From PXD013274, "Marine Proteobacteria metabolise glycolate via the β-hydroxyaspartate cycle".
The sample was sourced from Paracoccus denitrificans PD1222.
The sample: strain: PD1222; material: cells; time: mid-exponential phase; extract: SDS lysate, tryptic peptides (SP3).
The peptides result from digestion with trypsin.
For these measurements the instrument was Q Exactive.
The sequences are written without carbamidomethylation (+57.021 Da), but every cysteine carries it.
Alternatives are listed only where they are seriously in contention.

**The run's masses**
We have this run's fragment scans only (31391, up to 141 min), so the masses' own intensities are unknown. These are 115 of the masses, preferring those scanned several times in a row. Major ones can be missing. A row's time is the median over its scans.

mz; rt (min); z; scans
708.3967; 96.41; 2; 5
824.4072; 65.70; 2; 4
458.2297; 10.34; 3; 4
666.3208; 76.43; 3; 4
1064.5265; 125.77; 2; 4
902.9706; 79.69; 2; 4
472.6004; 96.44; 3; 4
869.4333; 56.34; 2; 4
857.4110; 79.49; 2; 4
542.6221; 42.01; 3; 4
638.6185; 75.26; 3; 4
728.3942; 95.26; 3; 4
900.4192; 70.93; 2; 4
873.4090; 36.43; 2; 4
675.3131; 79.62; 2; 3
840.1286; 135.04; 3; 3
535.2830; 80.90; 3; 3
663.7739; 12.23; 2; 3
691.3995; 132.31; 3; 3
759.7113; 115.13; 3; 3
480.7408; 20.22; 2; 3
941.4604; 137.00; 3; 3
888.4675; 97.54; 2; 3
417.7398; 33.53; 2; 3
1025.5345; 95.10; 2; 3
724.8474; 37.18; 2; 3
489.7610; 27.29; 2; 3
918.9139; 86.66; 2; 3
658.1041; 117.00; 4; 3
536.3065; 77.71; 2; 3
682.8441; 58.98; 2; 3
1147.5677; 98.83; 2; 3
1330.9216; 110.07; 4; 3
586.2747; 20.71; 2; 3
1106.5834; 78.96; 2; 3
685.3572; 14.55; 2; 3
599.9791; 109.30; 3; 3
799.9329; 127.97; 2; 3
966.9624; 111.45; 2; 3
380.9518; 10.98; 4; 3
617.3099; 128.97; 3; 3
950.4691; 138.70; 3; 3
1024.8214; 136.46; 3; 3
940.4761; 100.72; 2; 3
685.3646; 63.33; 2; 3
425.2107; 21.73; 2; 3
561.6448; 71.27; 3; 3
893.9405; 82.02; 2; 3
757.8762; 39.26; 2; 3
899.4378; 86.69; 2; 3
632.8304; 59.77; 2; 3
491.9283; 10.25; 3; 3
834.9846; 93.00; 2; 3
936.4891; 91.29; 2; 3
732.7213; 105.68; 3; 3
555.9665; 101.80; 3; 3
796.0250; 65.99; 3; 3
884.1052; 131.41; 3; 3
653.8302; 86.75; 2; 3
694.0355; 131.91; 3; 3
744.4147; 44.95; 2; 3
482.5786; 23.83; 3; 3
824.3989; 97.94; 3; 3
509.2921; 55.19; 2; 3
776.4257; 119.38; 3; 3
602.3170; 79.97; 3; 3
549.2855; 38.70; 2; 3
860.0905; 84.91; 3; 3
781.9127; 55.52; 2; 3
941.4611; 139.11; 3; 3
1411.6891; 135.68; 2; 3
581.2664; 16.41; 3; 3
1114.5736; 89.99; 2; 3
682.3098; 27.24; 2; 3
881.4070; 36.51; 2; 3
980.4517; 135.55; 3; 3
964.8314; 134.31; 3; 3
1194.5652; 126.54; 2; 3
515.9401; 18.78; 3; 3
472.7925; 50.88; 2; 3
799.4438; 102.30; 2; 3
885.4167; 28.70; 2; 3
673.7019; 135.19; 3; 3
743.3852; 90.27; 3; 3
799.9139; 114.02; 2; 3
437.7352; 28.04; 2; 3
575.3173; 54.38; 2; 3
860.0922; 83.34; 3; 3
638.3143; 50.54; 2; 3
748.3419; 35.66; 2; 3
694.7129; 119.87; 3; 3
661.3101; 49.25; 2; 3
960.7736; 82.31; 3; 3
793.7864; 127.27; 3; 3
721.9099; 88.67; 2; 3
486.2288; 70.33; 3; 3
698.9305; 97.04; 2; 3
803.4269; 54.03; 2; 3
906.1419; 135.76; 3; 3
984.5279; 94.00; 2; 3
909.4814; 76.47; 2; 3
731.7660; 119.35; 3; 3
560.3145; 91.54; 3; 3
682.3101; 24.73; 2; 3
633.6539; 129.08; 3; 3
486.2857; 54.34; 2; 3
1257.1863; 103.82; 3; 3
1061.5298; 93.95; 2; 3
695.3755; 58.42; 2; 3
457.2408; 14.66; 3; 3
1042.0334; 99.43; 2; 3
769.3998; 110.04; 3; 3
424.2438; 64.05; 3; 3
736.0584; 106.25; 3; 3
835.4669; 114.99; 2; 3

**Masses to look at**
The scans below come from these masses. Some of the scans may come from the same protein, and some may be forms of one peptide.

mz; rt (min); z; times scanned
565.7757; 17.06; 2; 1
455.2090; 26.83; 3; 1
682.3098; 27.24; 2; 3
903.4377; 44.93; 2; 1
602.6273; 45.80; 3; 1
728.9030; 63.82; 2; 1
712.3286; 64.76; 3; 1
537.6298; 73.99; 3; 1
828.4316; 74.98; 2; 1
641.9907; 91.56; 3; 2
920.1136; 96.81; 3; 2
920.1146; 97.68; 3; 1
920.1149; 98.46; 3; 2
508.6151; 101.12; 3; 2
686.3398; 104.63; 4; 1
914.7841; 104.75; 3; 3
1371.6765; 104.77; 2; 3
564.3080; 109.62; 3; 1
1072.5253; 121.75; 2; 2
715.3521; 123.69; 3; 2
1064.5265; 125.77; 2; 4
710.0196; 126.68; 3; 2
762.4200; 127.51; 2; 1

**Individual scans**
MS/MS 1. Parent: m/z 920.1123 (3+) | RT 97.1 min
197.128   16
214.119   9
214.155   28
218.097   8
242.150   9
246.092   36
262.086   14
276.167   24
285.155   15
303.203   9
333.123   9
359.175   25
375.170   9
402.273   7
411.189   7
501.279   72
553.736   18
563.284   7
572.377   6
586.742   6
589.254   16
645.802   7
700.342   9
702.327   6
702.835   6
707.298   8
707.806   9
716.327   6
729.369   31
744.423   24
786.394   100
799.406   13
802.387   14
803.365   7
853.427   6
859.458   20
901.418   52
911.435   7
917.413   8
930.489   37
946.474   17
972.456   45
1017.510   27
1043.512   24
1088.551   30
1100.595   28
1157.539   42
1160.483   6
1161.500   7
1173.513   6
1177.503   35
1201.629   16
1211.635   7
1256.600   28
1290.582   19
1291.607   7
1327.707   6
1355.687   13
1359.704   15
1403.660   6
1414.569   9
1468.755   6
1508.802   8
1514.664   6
Top candidate: NM(+15.99)ITGAAQMDGAILVVNAADGPMPQTR
Assignment confidence: 65%
Runners-up: NMITGAAQM(+15.99)DGAILVVNAADGPMPQTR - 30%
Localization is not certain.
Source protein: Elongation factor Tu (tuf1, A1B002)
Identified fragments for the leading candidate:
214.119  internal VN
242.150  internal GAI
262.086  b2
276.167  y2
285.155  internal VNA
375.170  b3
501.279  y4
729.369  y6
786.394  y7
803.365  b8
901.418  y8
972.456  y9
1157.539  y11
1160.483  b12-NH3
1177.503  b12
1256.600  y12
1290.582  b13
1355.687  y13
1403.660  b14
1468.755  y14

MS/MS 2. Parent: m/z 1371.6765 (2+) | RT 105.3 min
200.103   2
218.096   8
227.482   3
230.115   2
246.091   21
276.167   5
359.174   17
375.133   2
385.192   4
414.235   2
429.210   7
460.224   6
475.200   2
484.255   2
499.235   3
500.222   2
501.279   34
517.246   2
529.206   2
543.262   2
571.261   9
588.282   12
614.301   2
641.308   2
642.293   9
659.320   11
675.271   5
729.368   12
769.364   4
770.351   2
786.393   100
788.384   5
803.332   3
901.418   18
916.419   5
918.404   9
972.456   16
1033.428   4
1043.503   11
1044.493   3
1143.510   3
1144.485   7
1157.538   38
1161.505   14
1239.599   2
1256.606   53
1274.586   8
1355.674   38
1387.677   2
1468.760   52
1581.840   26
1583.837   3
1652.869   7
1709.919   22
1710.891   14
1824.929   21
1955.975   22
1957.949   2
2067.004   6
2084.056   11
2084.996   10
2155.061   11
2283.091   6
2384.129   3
Top candidate: NMITGAAQMDGAILVVNAADGPMPQTR
Assignment confidence: 99%
Source protein: Elongation factor Tu (tuf1, A1B002)
Identified fragments:
200.103  internal AQ
218.096  a2
230.115  internal QT
246.091  b2
276.167  y2
359.174  b3
375.133  internal QMD
460.224  b4
484.255  y4-NH3
499.235  b5-H2O
500.222  b5-NH3
501.279  y4
517.246  b5
571.261  b6-NH3
588.282  b6
614.301  y5-H2O
641.308  b7-H2O
642.293  b7-NH3
659.320  b7
729.368  y6
769.364  b8-H2O
770.351  b8-NH3
786.393  y7
901.418  y8
972.456  y9
1043.503  y10
1144.485  b12-NH3
1157.538  y11
1161.505  b12
1256.606  y12
1274.586  b13
1355.674  y13
1387.677  b14
1468.760  y14
1581.840  y15
1652.869  y16
1709.919  y17
1824.929  y18
1955.975  y19
2067.004  y20-NH3
2155.061  y21

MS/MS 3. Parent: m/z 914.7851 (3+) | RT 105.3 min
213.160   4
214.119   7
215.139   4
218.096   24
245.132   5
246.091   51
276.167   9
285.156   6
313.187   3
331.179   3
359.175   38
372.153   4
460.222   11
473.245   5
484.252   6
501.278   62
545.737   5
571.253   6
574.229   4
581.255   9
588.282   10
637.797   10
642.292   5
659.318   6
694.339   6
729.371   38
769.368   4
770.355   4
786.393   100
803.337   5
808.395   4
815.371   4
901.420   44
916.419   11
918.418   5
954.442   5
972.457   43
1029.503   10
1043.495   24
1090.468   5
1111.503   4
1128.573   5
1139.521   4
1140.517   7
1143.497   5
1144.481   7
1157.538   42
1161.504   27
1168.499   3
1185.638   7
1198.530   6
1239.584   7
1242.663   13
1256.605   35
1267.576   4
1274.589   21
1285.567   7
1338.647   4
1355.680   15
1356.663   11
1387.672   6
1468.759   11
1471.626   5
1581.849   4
The same neutral mass as scan 2, at another charge and at about the same time. The peaks in common include scan 2's y8, y9, y10, y11, y12, y13, y14 and y15.
Top candidate: NMITGAAQMDGAILVVNAADGPMPQTR
Assignment confidence: 99%
Source protein: Elongation factor Tu (tuf1, A1B002)
Identified fragments:
213.160  internal LV
214.119  internal VN
215.139  internal IT
218.096  a2
245.132  internal MI
246.091  b2
276.167  y2
285.156  internal VNA
313.187  internal VVN
331.179  a3
359.175  b3
372.153  internal NAAD
460.222  b4
484.252  y4-NH3
501.278  y4
571.253  b6-NH3
588.282  b6
642.292  b7-NH3
659.318  b7
729.371  y6
769.368  b8-H2O
770.355  b8-NH3
786.393  y7
901.420  y8
918.418  b9
954.442  y9-H2O
972.457  y9
1043.495  y10
1090.468  b11
1139.521  y11-H2O
1140.517  y11-NH3
1143.497  b12-H2O
1144.481  b12-NH3
1157.538  y11
1161.504  b12
1239.584  y12-NH3
1256.605  y12
1274.589  b13
1338.647  y13-NH3
1355.680  y13
1387.672  b14
1468.759  y14
1581.849  y15

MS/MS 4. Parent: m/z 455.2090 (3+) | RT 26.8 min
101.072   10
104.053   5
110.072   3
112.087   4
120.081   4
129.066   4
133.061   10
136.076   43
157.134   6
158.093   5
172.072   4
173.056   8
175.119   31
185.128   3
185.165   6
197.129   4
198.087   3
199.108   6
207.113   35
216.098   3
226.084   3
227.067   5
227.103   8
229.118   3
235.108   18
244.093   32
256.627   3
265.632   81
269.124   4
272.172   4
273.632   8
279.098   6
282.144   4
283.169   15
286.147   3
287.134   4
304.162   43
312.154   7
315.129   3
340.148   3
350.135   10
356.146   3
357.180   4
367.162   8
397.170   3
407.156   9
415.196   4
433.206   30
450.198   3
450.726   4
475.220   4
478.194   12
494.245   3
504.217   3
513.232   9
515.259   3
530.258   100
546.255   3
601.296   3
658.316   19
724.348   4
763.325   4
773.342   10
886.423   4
Top candidate: AYDQIDGAPEER
Assignment confidence: 99%
Source protein: Elongation factor Tu (tuf1, A1B002)
Identified fragments:
101.072  imm. Q
112.087  imm. R-NH3
129.066  internal GA
136.076  imm. Y
158.093  y1-NH3
173.056  internal DG
175.119  y1
199.108  internal PE-CO
207.113  a2
216.098  internal DQ-CO
227.103  internal PE
229.118  internal ID
235.108  b2
244.093  internal DQ
256.627  y4-H2O^2+
265.632  y4^2+
279.098  internal YD
287.134  y2-NH3
304.162  y2
350.135  b3
356.146  internal PEE
357.180  internal DQI
407.156  internal YDQ
415.196  y3-H2O
433.206  y3
450.198  a4
478.194  b4
513.232  y4-NH3
530.258  y4
601.296  y5
658.316  y6
763.325  b7
773.342  y7
886.423  y8

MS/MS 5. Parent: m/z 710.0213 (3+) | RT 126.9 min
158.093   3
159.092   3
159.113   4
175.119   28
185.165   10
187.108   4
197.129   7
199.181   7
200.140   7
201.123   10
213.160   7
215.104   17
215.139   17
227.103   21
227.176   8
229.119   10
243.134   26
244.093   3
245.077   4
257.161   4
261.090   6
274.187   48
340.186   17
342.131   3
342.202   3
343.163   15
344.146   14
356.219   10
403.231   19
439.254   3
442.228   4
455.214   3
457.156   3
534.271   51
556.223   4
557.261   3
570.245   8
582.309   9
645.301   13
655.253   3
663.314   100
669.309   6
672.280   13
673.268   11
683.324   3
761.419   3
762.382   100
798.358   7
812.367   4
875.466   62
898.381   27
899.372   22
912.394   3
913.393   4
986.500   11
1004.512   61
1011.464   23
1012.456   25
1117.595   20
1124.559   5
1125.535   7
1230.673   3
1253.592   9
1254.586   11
Top candidate: VDQVDDPELLELVEMEVR
Assignment confidence: 99%
Source protein: Elongation factor Tu (tuf1, A1B002)
Identified fragments:
158.093  y1-NH3
175.119  y1
185.165  internal LV-CO
187.108  a2
199.181  internal LL-CO
201.123  internal VE-CO
213.160  internal LV
215.104  b2
215.139  internal EL-CO
227.103  internal PE
227.176  internal LL
229.119  internal VE
243.134  internal EL
244.093  internal DQ
257.161  y2-NH3
261.090  internal EM
274.187  y2
340.186  internal PEL
342.131  internal DPE
342.202  internal ELV
343.163  b3
356.219  internal ELL
403.231  y3
442.228  b4
455.214  internal DPEL
457.156  internal DDPE
534.271  y4
557.261  b5
645.301  y5-H2O
655.253  b6-NH3
663.314  y5
672.280  b6
762.382  y6
875.466  y7
898.381  b8
986.500  y8-H2O
1004.512  y8
1011.464  b9
1117.595  y9
1124.559  b10
1230.673  y10
1253.592  b11
1254.586  b11 isotope

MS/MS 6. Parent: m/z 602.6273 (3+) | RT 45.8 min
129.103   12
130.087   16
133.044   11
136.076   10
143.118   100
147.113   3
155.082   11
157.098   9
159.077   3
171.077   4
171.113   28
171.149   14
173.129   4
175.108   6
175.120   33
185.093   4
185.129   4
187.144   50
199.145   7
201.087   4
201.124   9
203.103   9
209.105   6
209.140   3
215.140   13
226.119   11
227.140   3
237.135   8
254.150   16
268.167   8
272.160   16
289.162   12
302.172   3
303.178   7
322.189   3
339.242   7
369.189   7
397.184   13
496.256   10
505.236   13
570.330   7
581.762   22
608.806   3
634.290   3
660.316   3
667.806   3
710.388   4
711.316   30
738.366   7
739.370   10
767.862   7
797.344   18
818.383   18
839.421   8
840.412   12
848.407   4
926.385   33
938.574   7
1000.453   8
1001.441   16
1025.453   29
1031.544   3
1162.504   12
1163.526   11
Top candidate: GITISTAHVEYESENR
Assignment confidence: 99%
Source protein: Elongation factor Tu (tuf1, A1B002)
Identified fragments:
136.076  imm. Y
143.118  a2
171.113  b2
173.129  internal IS-CO
175.120  y1
187.144  internal IT-CO
201.124  internal IS
209.105  internal AH
209.140  internal HV-CO
215.140  internal IT
237.135  internal HV
254.150  b3-H2O
272.160  b3
289.162  y2
302.172  internal TIS
397.184  internal STAH
505.236  y4
581.762  y9^2+
667.806  y11^2+
711.316  y12^2+
767.862  y13^2+
797.344  y6
818.383  y14^2+
926.385  y7
1025.453  y8
1162.504  y9

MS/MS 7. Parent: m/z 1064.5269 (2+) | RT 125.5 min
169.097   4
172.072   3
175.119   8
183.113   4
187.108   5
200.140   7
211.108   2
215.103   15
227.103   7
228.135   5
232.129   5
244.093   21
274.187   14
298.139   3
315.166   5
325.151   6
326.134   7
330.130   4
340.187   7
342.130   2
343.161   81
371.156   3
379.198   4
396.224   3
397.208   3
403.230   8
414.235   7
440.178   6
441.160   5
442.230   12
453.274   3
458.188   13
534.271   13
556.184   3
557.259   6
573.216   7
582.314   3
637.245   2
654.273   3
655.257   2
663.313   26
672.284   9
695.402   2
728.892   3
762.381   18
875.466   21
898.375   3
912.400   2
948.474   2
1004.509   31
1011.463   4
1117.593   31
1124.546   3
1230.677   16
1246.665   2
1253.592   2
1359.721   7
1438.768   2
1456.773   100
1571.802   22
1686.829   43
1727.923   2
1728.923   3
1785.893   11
The same neutral mass as scan 5, at another charge. Shared peaks include scan 5's y3, y4, y5, y6, y7, y8, y9 and y10.
Top candidate: VDQVDDPELLELVEMEVR
Assignment confidence: 99%
Source protein: Elongation factor Tu (tuf1, A1B002)
Identified fragments:
175.119  y1
187.108  a2
200.140  internal QV-CO
215.103  b2
227.103  internal PE
228.135  internal QV
244.093  internal DQ
274.187  y2
315.166  a3
325.151  b3-H2O
326.134  b3-NH3
330.130  internal VDD
340.187  internal PEL
342.130  internal DPE
343.161  b3
403.230  y3
414.235  a4
442.230  b4
453.274  internal PELL
458.188  internal DQVD
534.271  y4
557.259  b5
582.314  internal PELLE
654.273  b6-H2O
655.257  b6-NH3
663.313  y5
672.284  b6
695.402  internal PELLEL
728.892  y12^2+
762.381  y6
875.466  y7
898.375  b8
948.474  y16-H2O^2+
1004.509  y8
1011.463  b9
1117.593  y9
1124.546  b10
1230.677  y10
1253.592  b11
1359.721  y11
1438.768  y12-H2O
1456.773  y12
1571.802  y13
1686.829  y14
1785.893  y15

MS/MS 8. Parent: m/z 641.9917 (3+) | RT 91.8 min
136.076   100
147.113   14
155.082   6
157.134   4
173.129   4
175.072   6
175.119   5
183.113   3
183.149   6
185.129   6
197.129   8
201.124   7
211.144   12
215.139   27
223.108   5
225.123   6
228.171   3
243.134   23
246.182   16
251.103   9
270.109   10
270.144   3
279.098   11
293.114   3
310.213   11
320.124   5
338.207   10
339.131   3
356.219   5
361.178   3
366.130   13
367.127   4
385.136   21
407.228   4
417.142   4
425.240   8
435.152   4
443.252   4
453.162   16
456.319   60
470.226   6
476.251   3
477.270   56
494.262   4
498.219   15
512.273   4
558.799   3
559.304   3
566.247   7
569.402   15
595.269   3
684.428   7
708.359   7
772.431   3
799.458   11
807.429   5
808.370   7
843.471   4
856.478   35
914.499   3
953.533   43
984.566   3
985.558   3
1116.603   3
Top candidate: ELLSSYDYPGDDIPIVK
Assignment confidence: 99%
Source protein: Elongation factor Tu (tuf1, A1B002)
Identified fragments:
136.076  imm. Y
147.113  y1
155.082  internal PG
173.129  internal LS-CO
175.072  internal SS
183.113  internal LS-H2O
183.149  internal IP-CO
201.124  internal LS
211.144  internal IP
215.139  a2
223.108  internal SY-CO
225.123  b2-H2O
228.171  y2-H2O
243.134  b2
246.182  y2
251.103  internal SY
270.109  internal PGD
279.098  internal YD
310.213  internal PIV
338.207  b3-H2O
356.219  b3
366.130  internal SYD
385.136  internal PGDD
425.240  b4-H2O
443.252  b4
453.162  internal SSYD
456.319  y4
477.270  y9^2+
498.219  internal PGDDI
512.273  b5-H2O
558.799  y10^2+
559.304  y10^2+ isotope
569.402  y5
595.269  internal PGDDIP
684.428  y6
799.458  y7
808.370  b7
856.478  y8
953.533  y9
1116.603  y10

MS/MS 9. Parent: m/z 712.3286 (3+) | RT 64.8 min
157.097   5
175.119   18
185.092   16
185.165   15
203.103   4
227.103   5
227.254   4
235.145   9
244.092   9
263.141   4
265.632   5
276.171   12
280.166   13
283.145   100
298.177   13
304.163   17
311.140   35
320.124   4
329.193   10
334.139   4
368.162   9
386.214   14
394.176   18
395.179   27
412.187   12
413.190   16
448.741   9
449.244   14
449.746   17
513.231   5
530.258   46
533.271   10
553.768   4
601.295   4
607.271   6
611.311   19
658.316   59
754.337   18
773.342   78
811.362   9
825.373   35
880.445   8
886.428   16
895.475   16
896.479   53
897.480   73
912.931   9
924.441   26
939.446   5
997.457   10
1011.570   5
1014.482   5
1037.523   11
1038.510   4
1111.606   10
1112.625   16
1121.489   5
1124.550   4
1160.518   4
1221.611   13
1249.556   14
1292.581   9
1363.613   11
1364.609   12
Relative to scan 4, this peptide measures about 771.36 Da heavier. Recurring here: scan 4's y1, y2, y4, y4^2+, y5, y6, y7 and y8. Shifted by that mass: that scan's b3 to 1121.489 (b9 here), b4 to 1249.556 (b10 here).
Top candidate: YFGEFKAYDQIDGAPEER
Assignment confidence: 99%
Source protein: Elongation factor Tu (tuf1, A1B002)
Identified fragments:
175.119  y1
227.103  internal PE
244.092  internal DQ
265.632  y4^2+
276.171  internal FK
283.145  a2
304.163  y2
311.140  b2
334.139  internal FGE
368.162  b3
513.231  y4-NH3
530.258  y4
601.295  y5
658.316  y6
773.342  y7
886.428  y8
912.931  y16^2+
997.457  y9-NH3
1014.482  y9
1121.489  b9
1249.556  b10
1292.581  y11
1363.613  y12
1364.609  y12 isotope
Probably mixed in: TTPSIVAFTDSER, 2+, precursor 712.36. Ions: b2 203.103, y5 607.271, y6 754.337, y7 825.373, y8 924.441, y9 1037.523, y11 1221.611

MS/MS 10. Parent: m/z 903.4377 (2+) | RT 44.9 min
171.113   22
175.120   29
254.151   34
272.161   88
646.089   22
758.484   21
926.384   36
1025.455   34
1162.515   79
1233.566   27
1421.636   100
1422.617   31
The same neutral mass as scan 6, in a different charge state. Recurring here: that scan's b2, b3, y1, y7, y8 and y9.
Top candidate: GITISTAHVEYESENR
Assignment confidence: 99%
Source protein: Elongation factor Tu (tuf1, A1B002)
Identified fragments:
171.113  b2
175.120  y1
254.151  b3-H2O
272.161  b3
926.384  y7
1025.455  y8
1162.515  y9
1233.566  y10
1421.636  y12

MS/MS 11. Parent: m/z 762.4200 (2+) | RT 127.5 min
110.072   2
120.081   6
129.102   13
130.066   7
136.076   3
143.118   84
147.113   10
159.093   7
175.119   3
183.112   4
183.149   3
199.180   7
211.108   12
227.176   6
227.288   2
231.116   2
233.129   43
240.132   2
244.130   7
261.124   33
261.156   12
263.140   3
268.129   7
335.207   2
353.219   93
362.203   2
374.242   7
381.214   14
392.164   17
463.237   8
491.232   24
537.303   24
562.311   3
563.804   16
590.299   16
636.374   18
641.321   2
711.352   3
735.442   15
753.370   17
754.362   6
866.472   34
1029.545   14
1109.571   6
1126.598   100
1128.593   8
Top candidate: QVGIPYMVVYLNK
Assignment confidence: 98%
Source protein: Elongation factor Tu (tuf1, A1B002)
Identified fragments:
129.102  y1-H2O
136.076  imm. Y
147.113  y1
211.108  b2-NH3
231.116  internal MV
233.129  internal PY-CO
244.130  y2-NH3
261.124  internal PY
261.156  y2
263.140  internal VY
268.129  b3-NH3
374.242  y3
381.214  b4-NH3
392.164  internal PYM
491.232  internal PYMV
537.303  y4
563.804  y9^2+
590.299  internal PYMVV
636.374  y5
735.442  y6
866.472  y7
1029.545  y8
1109.571  y9-NH3
1126.598  y9

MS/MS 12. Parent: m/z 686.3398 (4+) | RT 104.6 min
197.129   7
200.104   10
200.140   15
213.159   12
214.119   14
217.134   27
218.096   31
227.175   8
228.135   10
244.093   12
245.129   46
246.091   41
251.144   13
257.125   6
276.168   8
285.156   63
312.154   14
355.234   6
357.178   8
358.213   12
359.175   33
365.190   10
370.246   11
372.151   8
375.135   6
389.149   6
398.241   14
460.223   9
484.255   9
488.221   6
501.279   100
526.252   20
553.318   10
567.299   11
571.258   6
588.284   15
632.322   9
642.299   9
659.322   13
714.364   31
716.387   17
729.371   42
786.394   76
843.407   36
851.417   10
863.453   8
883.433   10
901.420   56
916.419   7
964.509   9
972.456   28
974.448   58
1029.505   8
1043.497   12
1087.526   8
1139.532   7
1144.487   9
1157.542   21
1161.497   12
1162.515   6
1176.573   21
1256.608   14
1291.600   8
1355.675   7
Same neutral mass as scan 3, in a different charge state. Recurring here: scan 3's y6, y7, y8, y9, y10, y11, y12 and y13.
Top candidate: NMITGAAQMDGAILVVNAADGPMPQTR
Assignment confidence: 99%
Source protein: Elongation factor Tu (tuf1, A1B002)
Identified fragments:
200.104  internal AQ
213.159  internal LV
214.119  internal VN
218.096  a2
227.175  internal IL
244.093  internal DGA
246.091  b2
251.144  y4^2+
257.125  internal NAA
276.168  y2
285.156  internal VNA
355.234  internal GAIL
357.178  internal DGAI
359.175  b3
365.190  y6^2+
372.151  internal NAAD
375.135  internal QMD
460.223  b4
484.255  y4-NH3
501.279  y4
571.258  b6-NH3
588.284  b6
632.322  y5
642.299  b7-NH3
659.322  b7
729.371  y6
786.394  y7
901.420  y8
972.456  y9
1043.497  y10
1139.532  y11-H2O
1144.487  b12-NH3
1157.542  y11
1161.497  b12
1256.608  y12
1355.675  y13

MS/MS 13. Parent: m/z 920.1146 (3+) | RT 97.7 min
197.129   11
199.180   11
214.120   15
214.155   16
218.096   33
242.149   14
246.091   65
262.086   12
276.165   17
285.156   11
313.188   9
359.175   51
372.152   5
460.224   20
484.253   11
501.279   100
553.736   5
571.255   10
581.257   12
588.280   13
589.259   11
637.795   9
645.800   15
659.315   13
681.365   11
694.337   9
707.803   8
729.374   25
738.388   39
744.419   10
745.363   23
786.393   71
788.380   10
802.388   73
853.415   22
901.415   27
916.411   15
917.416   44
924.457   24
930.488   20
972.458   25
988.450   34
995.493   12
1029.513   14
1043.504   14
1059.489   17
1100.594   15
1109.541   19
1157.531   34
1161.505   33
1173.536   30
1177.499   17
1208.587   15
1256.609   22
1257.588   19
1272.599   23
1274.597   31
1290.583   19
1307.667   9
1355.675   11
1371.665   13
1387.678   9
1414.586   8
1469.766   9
Relative to scan 2, this peptide measures about 15.98 Da heavier. Recurring here: that scan's b4, b6, b7, b12, b13, b14, y2 and y4. Moved by the same mass: that scan's y6 to 745.363, y7 to 802.388, y8 to 917.416, y9 to 988.450, y10 to 1059.489.
Top candidate: NMITGAAQMDGAILVVNAADGPM(+15.99)PQTR
Assignment confidence: 98%
Source protein: Elongation factor Tu (tuf1, A1B002)
Identified fragments:
214.120  internal VN
218.096  a2
242.149  internal GAI
246.091  b2
276.165  y2
285.156  internal VNA
313.188  internal VVN
359.175  b3
372.152  internal NAAD
460.224  b4
484.253  y4-NH3
501.279  y4
571.255  b6-NH3
588.280  b6
659.315  b7
681.365  y6-CH4SO
738.388  y7-CH4SO
745.363  y6
802.388  y7
853.415  y8-CH4SO
917.416  y8
924.457  y9-CH4SO
988.450  y9
995.493  y10-CH4SO
1059.489  y10
1109.541  y11-CH4SO
1161.505  b12
1173.536  y11
1272.599  y12
1274.597  b13
1307.667  y13-CH4SO
1371.665  y13
1387.678  b14

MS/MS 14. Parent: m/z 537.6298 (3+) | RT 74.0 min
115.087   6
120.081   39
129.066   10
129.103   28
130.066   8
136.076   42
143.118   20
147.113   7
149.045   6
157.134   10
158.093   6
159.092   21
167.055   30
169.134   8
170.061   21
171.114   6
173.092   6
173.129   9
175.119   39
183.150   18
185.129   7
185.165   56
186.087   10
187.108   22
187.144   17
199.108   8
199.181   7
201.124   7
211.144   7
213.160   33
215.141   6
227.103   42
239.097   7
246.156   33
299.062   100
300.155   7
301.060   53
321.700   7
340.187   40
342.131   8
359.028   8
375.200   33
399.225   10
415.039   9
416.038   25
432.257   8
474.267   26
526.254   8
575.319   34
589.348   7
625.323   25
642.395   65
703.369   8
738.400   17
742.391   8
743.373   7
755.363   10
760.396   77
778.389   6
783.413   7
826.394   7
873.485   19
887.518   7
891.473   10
Top candidate: VLADPELIGQTVEAR
Assignment confidence: 99%
Source protein: Phosphate transport system permease protein PstA (Pden_4328, A1BA48)
Identified fragments:
158.093  y1-NH3
175.119  y1
185.165  a2
213.160  b2
246.156  y2
300.155  internal LAD
340.187  internal PEL
342.131  internal DPE
375.200  y3
399.225  b4
474.267  y4
575.319  y5
625.323  b6
703.369  y6
738.400  b7
742.391  y7-H2O
743.373  y7-NH3
760.396  y7
873.485  y8

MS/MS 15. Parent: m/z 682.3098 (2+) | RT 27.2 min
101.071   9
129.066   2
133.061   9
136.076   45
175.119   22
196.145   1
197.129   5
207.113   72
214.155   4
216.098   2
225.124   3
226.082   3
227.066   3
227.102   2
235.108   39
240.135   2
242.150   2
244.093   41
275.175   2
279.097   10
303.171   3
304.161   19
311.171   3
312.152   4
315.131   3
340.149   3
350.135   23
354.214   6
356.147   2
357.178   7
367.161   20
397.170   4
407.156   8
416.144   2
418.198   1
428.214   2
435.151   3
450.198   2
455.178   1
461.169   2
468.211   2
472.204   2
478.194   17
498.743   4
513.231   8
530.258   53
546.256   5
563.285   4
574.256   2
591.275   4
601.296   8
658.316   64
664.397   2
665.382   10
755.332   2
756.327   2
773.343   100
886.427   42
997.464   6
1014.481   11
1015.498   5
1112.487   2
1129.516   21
The same neutral mass as scan 4, at another charge and at about the same time. Recurring here: that scan's b4, y1, y2, y4, y5, y6, y7 and y8.
Top candidate: AYDQIDGAPEER
Assignment confidence: 99%
Source protein: Elongation factor Tu (tuf1, A1B002)
Identified fragments:
101.071  imm. Q
129.066  internal GA
136.076  imm. Y
175.119  y1
207.113  a2
214.155  internal QI-CO
216.098  internal DQ-CO
227.102  internal PE
235.108  b2
242.150  internal QI
244.093  internal DQ
279.097  internal YD
304.161  y2
350.135  b3
356.147  internal PEE
357.178  internal DQI
407.156  internal YDQ
450.198  a4
461.169  b4-NH3
472.204  internal DQID
478.194  b4
498.743  y9-H2O^2+
513.231  y4-NH3
530.258  y4
563.285  a5
574.256  b5-NH3
591.275  b5
601.296  y5
658.316  y6
755.332  y7-H2O
773.343  y7
886.427  y8
997.464  y9-NH3
1014.481  y9
1112.487  y10-NH3
1129.516  y10

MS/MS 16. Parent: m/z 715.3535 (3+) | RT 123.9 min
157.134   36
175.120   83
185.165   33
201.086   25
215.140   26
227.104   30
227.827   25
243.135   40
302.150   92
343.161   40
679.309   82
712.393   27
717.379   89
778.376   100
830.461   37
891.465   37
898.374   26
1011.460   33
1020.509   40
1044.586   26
Against scan 5, this peptide measures about 16.00 Da heavier. The peaks in common include that scan's b3, b8, b9 and y1. Shifted by that mass: scan 5's y5 to 679.309, y6 to 778.376, y7 to 891.465, y8 to 1020.509.
Top candidate: VDQVDDPELLELVEM(+15.99)EVR
Assignment confidence: 90%
Source protein: Elongation factor Tu (tuf1, A1B002)
Identified fragments:
175.120  y1
215.140  internal EL-CO
227.104  internal PE
243.135  internal EL
343.161  b3
679.309  y5
778.376  y6
891.465  y7
898.374  b8
1011.460  b9
1020.509  y8

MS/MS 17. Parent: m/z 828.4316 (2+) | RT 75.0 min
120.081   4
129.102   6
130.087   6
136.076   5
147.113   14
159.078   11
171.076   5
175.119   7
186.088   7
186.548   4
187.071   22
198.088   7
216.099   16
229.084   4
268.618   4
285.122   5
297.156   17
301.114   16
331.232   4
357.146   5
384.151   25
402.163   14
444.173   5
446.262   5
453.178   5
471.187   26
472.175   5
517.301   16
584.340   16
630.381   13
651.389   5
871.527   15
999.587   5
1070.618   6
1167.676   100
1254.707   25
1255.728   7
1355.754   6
Top candidate: DANTSPAQLQLADALK
Assignment confidence: 99%
Source protein: Phosphate transport system permease protein PstA (Pden_4328, A1BA48)
Identified fragments:
129.102  y1-H2O
130.087  y1-NH3
147.113  y1
159.078  a2
186.088  internal AN
187.071  b2
198.088  internal NT-H2O
216.099  internal NT
297.156  internal PAQ
301.114  b3
331.232  y3
384.151  b4-H2O
402.163  b4
446.262  y4
471.187  b5-H2O
517.301  y5
584.340  y11^2+
630.381  y6
871.527  y8
999.587  y9
1070.618  y10
1167.676  y11
1254.707  y12
1355.754  y13

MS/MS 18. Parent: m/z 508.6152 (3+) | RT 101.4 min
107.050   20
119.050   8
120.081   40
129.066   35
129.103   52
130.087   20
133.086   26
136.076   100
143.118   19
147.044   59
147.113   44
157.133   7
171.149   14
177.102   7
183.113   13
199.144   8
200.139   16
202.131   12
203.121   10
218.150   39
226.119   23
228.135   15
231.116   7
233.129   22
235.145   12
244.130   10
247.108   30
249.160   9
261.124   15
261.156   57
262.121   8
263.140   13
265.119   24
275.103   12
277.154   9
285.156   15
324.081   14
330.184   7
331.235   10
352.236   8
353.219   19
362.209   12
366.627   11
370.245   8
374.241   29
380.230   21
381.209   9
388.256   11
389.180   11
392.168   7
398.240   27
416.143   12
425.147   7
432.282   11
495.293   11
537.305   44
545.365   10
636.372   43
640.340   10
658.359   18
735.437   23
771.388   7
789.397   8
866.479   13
The same neutral mass as scan 11, at another charge, but 26 min earlier. Shared peaks include scan 11's y1, y2, y3, y4, y5, y6 and y7.
Top candidate: QVGIPYMVVYLNK
Assignment confidence: 99%
Source protein: Elongation factor Tu (tuf1, A1B002)
Identified fragments:
129.103  y1-H2O
130.087  y1-NH3
136.076  imm. Y
147.113  y1
171.149  internal VV-CO
199.144  internal VV
200.139  a2
203.121  internal MV-CO
228.135  b2
231.116  internal MV
233.129  internal PY-CO
235.145  internal VY-CO
244.130  y2-NH3
249.160  internal YL-CO
261.124  internal PY
261.156  y2
263.140  internal VY
277.154  internal YL
285.156  b3
330.184  internal MVV
362.209  internal VVY
370.245  a4
374.241  y3
380.230  b4-H2O
398.240  b4
495.293  b5
537.305  y4
636.372  y5
640.340  b6-H2O
658.359  b6
735.437  y6
771.388  b7-H2O
789.397  b7
866.479  y7

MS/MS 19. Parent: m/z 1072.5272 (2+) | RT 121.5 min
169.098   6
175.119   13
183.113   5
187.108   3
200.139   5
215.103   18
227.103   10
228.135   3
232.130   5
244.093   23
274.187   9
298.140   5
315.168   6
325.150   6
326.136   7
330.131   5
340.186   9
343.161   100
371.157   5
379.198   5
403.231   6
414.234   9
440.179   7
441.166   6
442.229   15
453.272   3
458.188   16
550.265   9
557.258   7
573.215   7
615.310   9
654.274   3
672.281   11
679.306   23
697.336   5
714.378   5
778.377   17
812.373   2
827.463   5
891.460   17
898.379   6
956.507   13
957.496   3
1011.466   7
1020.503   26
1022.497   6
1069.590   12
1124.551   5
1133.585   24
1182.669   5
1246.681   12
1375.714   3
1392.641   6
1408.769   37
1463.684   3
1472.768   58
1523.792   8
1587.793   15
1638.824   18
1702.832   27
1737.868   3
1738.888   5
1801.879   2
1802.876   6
The same neutral mass as scan 16, in a different charge state, but 2 min earlier. Shared peaks include scan 16's b3, b8, b9, y1, y5, y6, y7 and y8.
Top candidate: VDQVDDPELLELVEM(+15.99)EVR
Assignment confidence: 99%
Source protein: Elongation factor Tu (tuf1, A1B002)
Identified fragments:
175.119  y1
187.108  a2
200.139  internal QV-CO
215.103  b2
227.103  internal PE
228.135  internal QV
244.093  internal DQ
274.187  y2
315.168  a3
325.150  b3-H2O
326.136  b3-NH3
330.131  internal VDD
340.186  internal PEL
343.161  b3
403.231  y3
414.234  a4
442.229  b4
453.272  internal PELL
458.188  internal DQVD
550.265  y4
557.258  b5
615.310  y5-CH4SO
654.274  b6-H2O
672.281  b6
679.306  y5
714.378  y6-CH4SO
778.377  y6
827.463  y7-CH4SO
891.460  y7
898.379  b8
956.507  y8-CH4SO
1011.466  b9
1020.503  y8
1069.590  y9-CH4SO
1124.551  b10
1133.585  y9
1182.669  y10-CH4SO
1246.681  y10
1375.714  y11
1408.769  y12-CH4SO
1472.768  y12
1523.792  y13-CH4SO
1587.793  y13
1638.824  y14-CH4SO
1702.832  y14
1801.879  y15

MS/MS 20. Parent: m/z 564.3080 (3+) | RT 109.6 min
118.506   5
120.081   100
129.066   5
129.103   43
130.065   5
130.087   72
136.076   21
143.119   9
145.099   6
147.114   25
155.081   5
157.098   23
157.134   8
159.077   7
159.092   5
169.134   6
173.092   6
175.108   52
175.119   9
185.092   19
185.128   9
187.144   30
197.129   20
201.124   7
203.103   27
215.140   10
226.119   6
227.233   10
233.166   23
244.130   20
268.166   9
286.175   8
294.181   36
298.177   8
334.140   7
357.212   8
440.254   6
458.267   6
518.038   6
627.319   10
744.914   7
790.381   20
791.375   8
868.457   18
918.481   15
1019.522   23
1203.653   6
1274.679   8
Top candidate: TTLTAAITKYFGEFK
Assignment confidence: 99%
Source protein: Elongation factor Tu (tuf1, A1B002)
Identified fragments:
120.081  imm. F
129.103  y1-H2O
130.087  y1-NH3
136.076  imm. Y
145.099  internal TA-CO
147.114  y1
155.081  internal TA-H2O
157.134  internal AI-CO
173.092  internal TA
175.108  a2
185.092  b2-H2O
185.128  internal AI
187.144  internal TL-CO
197.129  internal TL-H2O
203.103  b2
215.140  internal TL
226.119  internal TAA-H2O
244.130  internal TAA
268.166  internal LTA-H2O
286.175  internal LTA
294.181  y2
298.177  b3-H2O
334.140  internal FGE
357.212  internal LTAA
627.319  y5
744.914  y13^2+
790.381  y6
918.481  y7
1019.522  y8
1203.653  y10
1274.679  y11

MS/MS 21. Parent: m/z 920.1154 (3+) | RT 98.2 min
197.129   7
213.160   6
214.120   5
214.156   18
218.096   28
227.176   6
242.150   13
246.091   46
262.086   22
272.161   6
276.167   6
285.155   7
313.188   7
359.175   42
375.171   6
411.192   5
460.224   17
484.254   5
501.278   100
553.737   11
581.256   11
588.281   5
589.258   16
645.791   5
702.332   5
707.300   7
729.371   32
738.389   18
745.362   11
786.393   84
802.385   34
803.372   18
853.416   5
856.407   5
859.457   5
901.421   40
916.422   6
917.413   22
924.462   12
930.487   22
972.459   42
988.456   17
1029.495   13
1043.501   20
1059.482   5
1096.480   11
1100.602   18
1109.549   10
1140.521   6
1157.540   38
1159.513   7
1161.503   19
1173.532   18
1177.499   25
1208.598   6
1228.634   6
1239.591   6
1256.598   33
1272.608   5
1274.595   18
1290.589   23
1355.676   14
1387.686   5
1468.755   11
The same precursor as scan 13. A modification may sit on another residue here, which would move the fragments between the two sites. Shared peaks include scan 13's b2, b3, b4, b6, y2 and y4.
Top candidate: NMITGAAQM(+15.99)DGAILVVNAADGPMPQTR
Assignment confidence: 95%
Source protein: Elongation factor Tu (tuf1, A1B002)
Identified fragments:
213.160  internal LV
214.120  internal VN
218.096  a2
227.176  internal IL
242.150  internal GAI
246.091  b2
272.161  internal ITG
276.167  y2
285.155  internal VNA
313.188  internal VVN
359.175  b3
460.224  b4
484.254  y4-NH3
501.278  y4
588.281  b6
729.371  y6
786.393  y7
901.421  y8
972.459  y9
1043.501  y10
1140.521  y11-NH3
1157.540  y11
1177.499  b12
1239.591  y12-NH3
1256.598  y12
1290.589  b13
1355.676  y13
1468.755  y14

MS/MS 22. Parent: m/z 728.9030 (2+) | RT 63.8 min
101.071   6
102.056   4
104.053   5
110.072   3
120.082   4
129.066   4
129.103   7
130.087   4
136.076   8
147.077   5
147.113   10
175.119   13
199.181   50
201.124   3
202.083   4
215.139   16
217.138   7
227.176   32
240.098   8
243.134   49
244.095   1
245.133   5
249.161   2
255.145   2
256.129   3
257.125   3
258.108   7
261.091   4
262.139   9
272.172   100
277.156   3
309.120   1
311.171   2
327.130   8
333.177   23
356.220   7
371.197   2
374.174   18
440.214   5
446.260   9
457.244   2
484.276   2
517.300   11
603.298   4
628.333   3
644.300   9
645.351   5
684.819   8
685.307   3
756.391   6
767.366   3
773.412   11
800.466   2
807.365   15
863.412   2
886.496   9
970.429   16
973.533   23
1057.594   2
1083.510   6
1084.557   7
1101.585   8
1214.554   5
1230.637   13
Top candidate: ILEQSLQQAIADK
Assignment confidence: 99%
Source protein: Phosphate transport system permease protein PstA (Pden_4328, A1BA48)
Identified fragments:
101.071  imm. Q
102.056  imm. E
129.103  y1-H2O
130.087  y1-NH3
147.113  y1
199.181  a2
227.176  b2
262.139  y2
333.177  y3
356.220  b3
446.260  y4
457.244  internal QSLQ
484.276  b4
517.300  y5
628.333  y6-NH3
645.351  y6
756.391  y7-NH3
773.412  y7
886.496  y8
973.533  y9
1084.557  y10-NH3
1101.585  y10
1230.637  y11

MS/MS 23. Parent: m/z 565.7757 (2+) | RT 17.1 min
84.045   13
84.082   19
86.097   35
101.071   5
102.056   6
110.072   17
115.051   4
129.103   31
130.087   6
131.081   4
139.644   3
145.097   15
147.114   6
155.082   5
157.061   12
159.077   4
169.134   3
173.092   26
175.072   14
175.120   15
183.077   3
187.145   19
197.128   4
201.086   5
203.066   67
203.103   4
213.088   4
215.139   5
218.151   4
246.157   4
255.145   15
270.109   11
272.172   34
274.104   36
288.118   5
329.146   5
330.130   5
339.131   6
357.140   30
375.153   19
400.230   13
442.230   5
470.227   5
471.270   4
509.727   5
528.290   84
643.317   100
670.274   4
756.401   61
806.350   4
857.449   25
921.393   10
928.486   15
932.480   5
Top candidate: SDATLDGAQPR
Assignment confidence: 99%
Source protein: Phosphate transport system permease protein PstA (Pden_4328, A1BA48)
Identified fragments:
84.045  imm. Q-NH3
86.097  imm. L/I
101.071  imm. Q
145.097  internal AT-CO
155.082  internal AT-H2O
173.092  internal AT
175.072  a2
175.120  y1
187.145  internal TL-CO
197.128  internal TL-H2O
203.066  b2
215.139  internal TL
255.145  y2-NH3
270.109  internal DAT-H2O
272.172  y2
274.104  b3
288.118  internal DAT
357.140  b4-H2O
375.153  b4
400.230  y3
470.227  b5-H2O
471.270  y4
528.290  y5
643.317  y6
756.401  y7
857.449  y8
928.486  y9

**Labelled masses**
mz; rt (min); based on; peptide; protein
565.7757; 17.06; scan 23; SDATLDGAQPR; Phosphate transport system permease protein PstA (A1BA48)
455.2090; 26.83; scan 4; AYDQIDGAPEER; tuf1
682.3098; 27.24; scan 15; AYDQIDGAPEER; tuf1
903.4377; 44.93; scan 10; GITISTAHVEYESENR; tuf1
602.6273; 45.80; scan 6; GITISTAHVEYESENR; tuf1
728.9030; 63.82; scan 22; ILEQSLQQAIADK; Phosphate transport system permease protein PstA (A1BA48)
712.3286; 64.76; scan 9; YFGEFKAYDQIDGAPEER; tuf1
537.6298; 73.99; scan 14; VLADPELIGQTVEAR; Phosphate transport system permease protein PstA (A1BA48)
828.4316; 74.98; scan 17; DANTSPAQLQLADALK; Phosphate transport system permease protein PstA (A1BA48)
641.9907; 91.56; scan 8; ELLSSYDYPGDDIPIVK; tuf1
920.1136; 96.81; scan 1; NM(+15.99)ITGAAQMDGAILVVNAADGPMPQTR (site uncertain); tuf1
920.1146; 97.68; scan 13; NMITGAAQMDGAILVVNAADGPM(+15.99)PQTR; tuf1
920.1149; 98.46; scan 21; NMITGAAQM(+15.99)DGAILVVNAADGPMPQTR; tuf1
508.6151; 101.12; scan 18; QVGIPYMVVYLNK; tuf1
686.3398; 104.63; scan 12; NMITGAAQMDGAILVVNAADGPMPQTR; tuf1
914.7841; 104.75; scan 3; NMITGAAQMDGAILVVNAADGPMPQTR; tuf1
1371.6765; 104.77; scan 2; NMITGAAQMDGAILVVNAADGPMPQTR; tuf1
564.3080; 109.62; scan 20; TTLTAAITKYFGEFK; tuf1
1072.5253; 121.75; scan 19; VDQVDDPELLELVEM(+15.99)EVR; tuf1
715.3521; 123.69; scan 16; VDQVDDPELLELVEM(+15.99)EVR; tuf1
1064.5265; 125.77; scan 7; VDQVDDPELLELVEMEVR; tuf1
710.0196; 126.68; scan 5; VDQVDDPELLELVEMEVR; tuf1
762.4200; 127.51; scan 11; QVGIPYMVVYLNK; tuf1

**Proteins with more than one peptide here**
- Scans 1, 2, 3, 4, 5, 6, 7, 8, 9, 10, 11, 12, 13, 15, 16, 18, 19, 20 and 21: 8 peptides of Elongation factor Tu (tuf1, A1B002). These scans cover residues 26-52, 55-70, 86-112 and 120-167 of its 391 residues.
- Scans 14, 17, 22 and 23: 4 peptides of Phosphate transport system permease protein PstA (Pden_4328, A1BA48). These scans cover residues 2-12, 100-112, 140-154 and 177-192 of its 447 residues.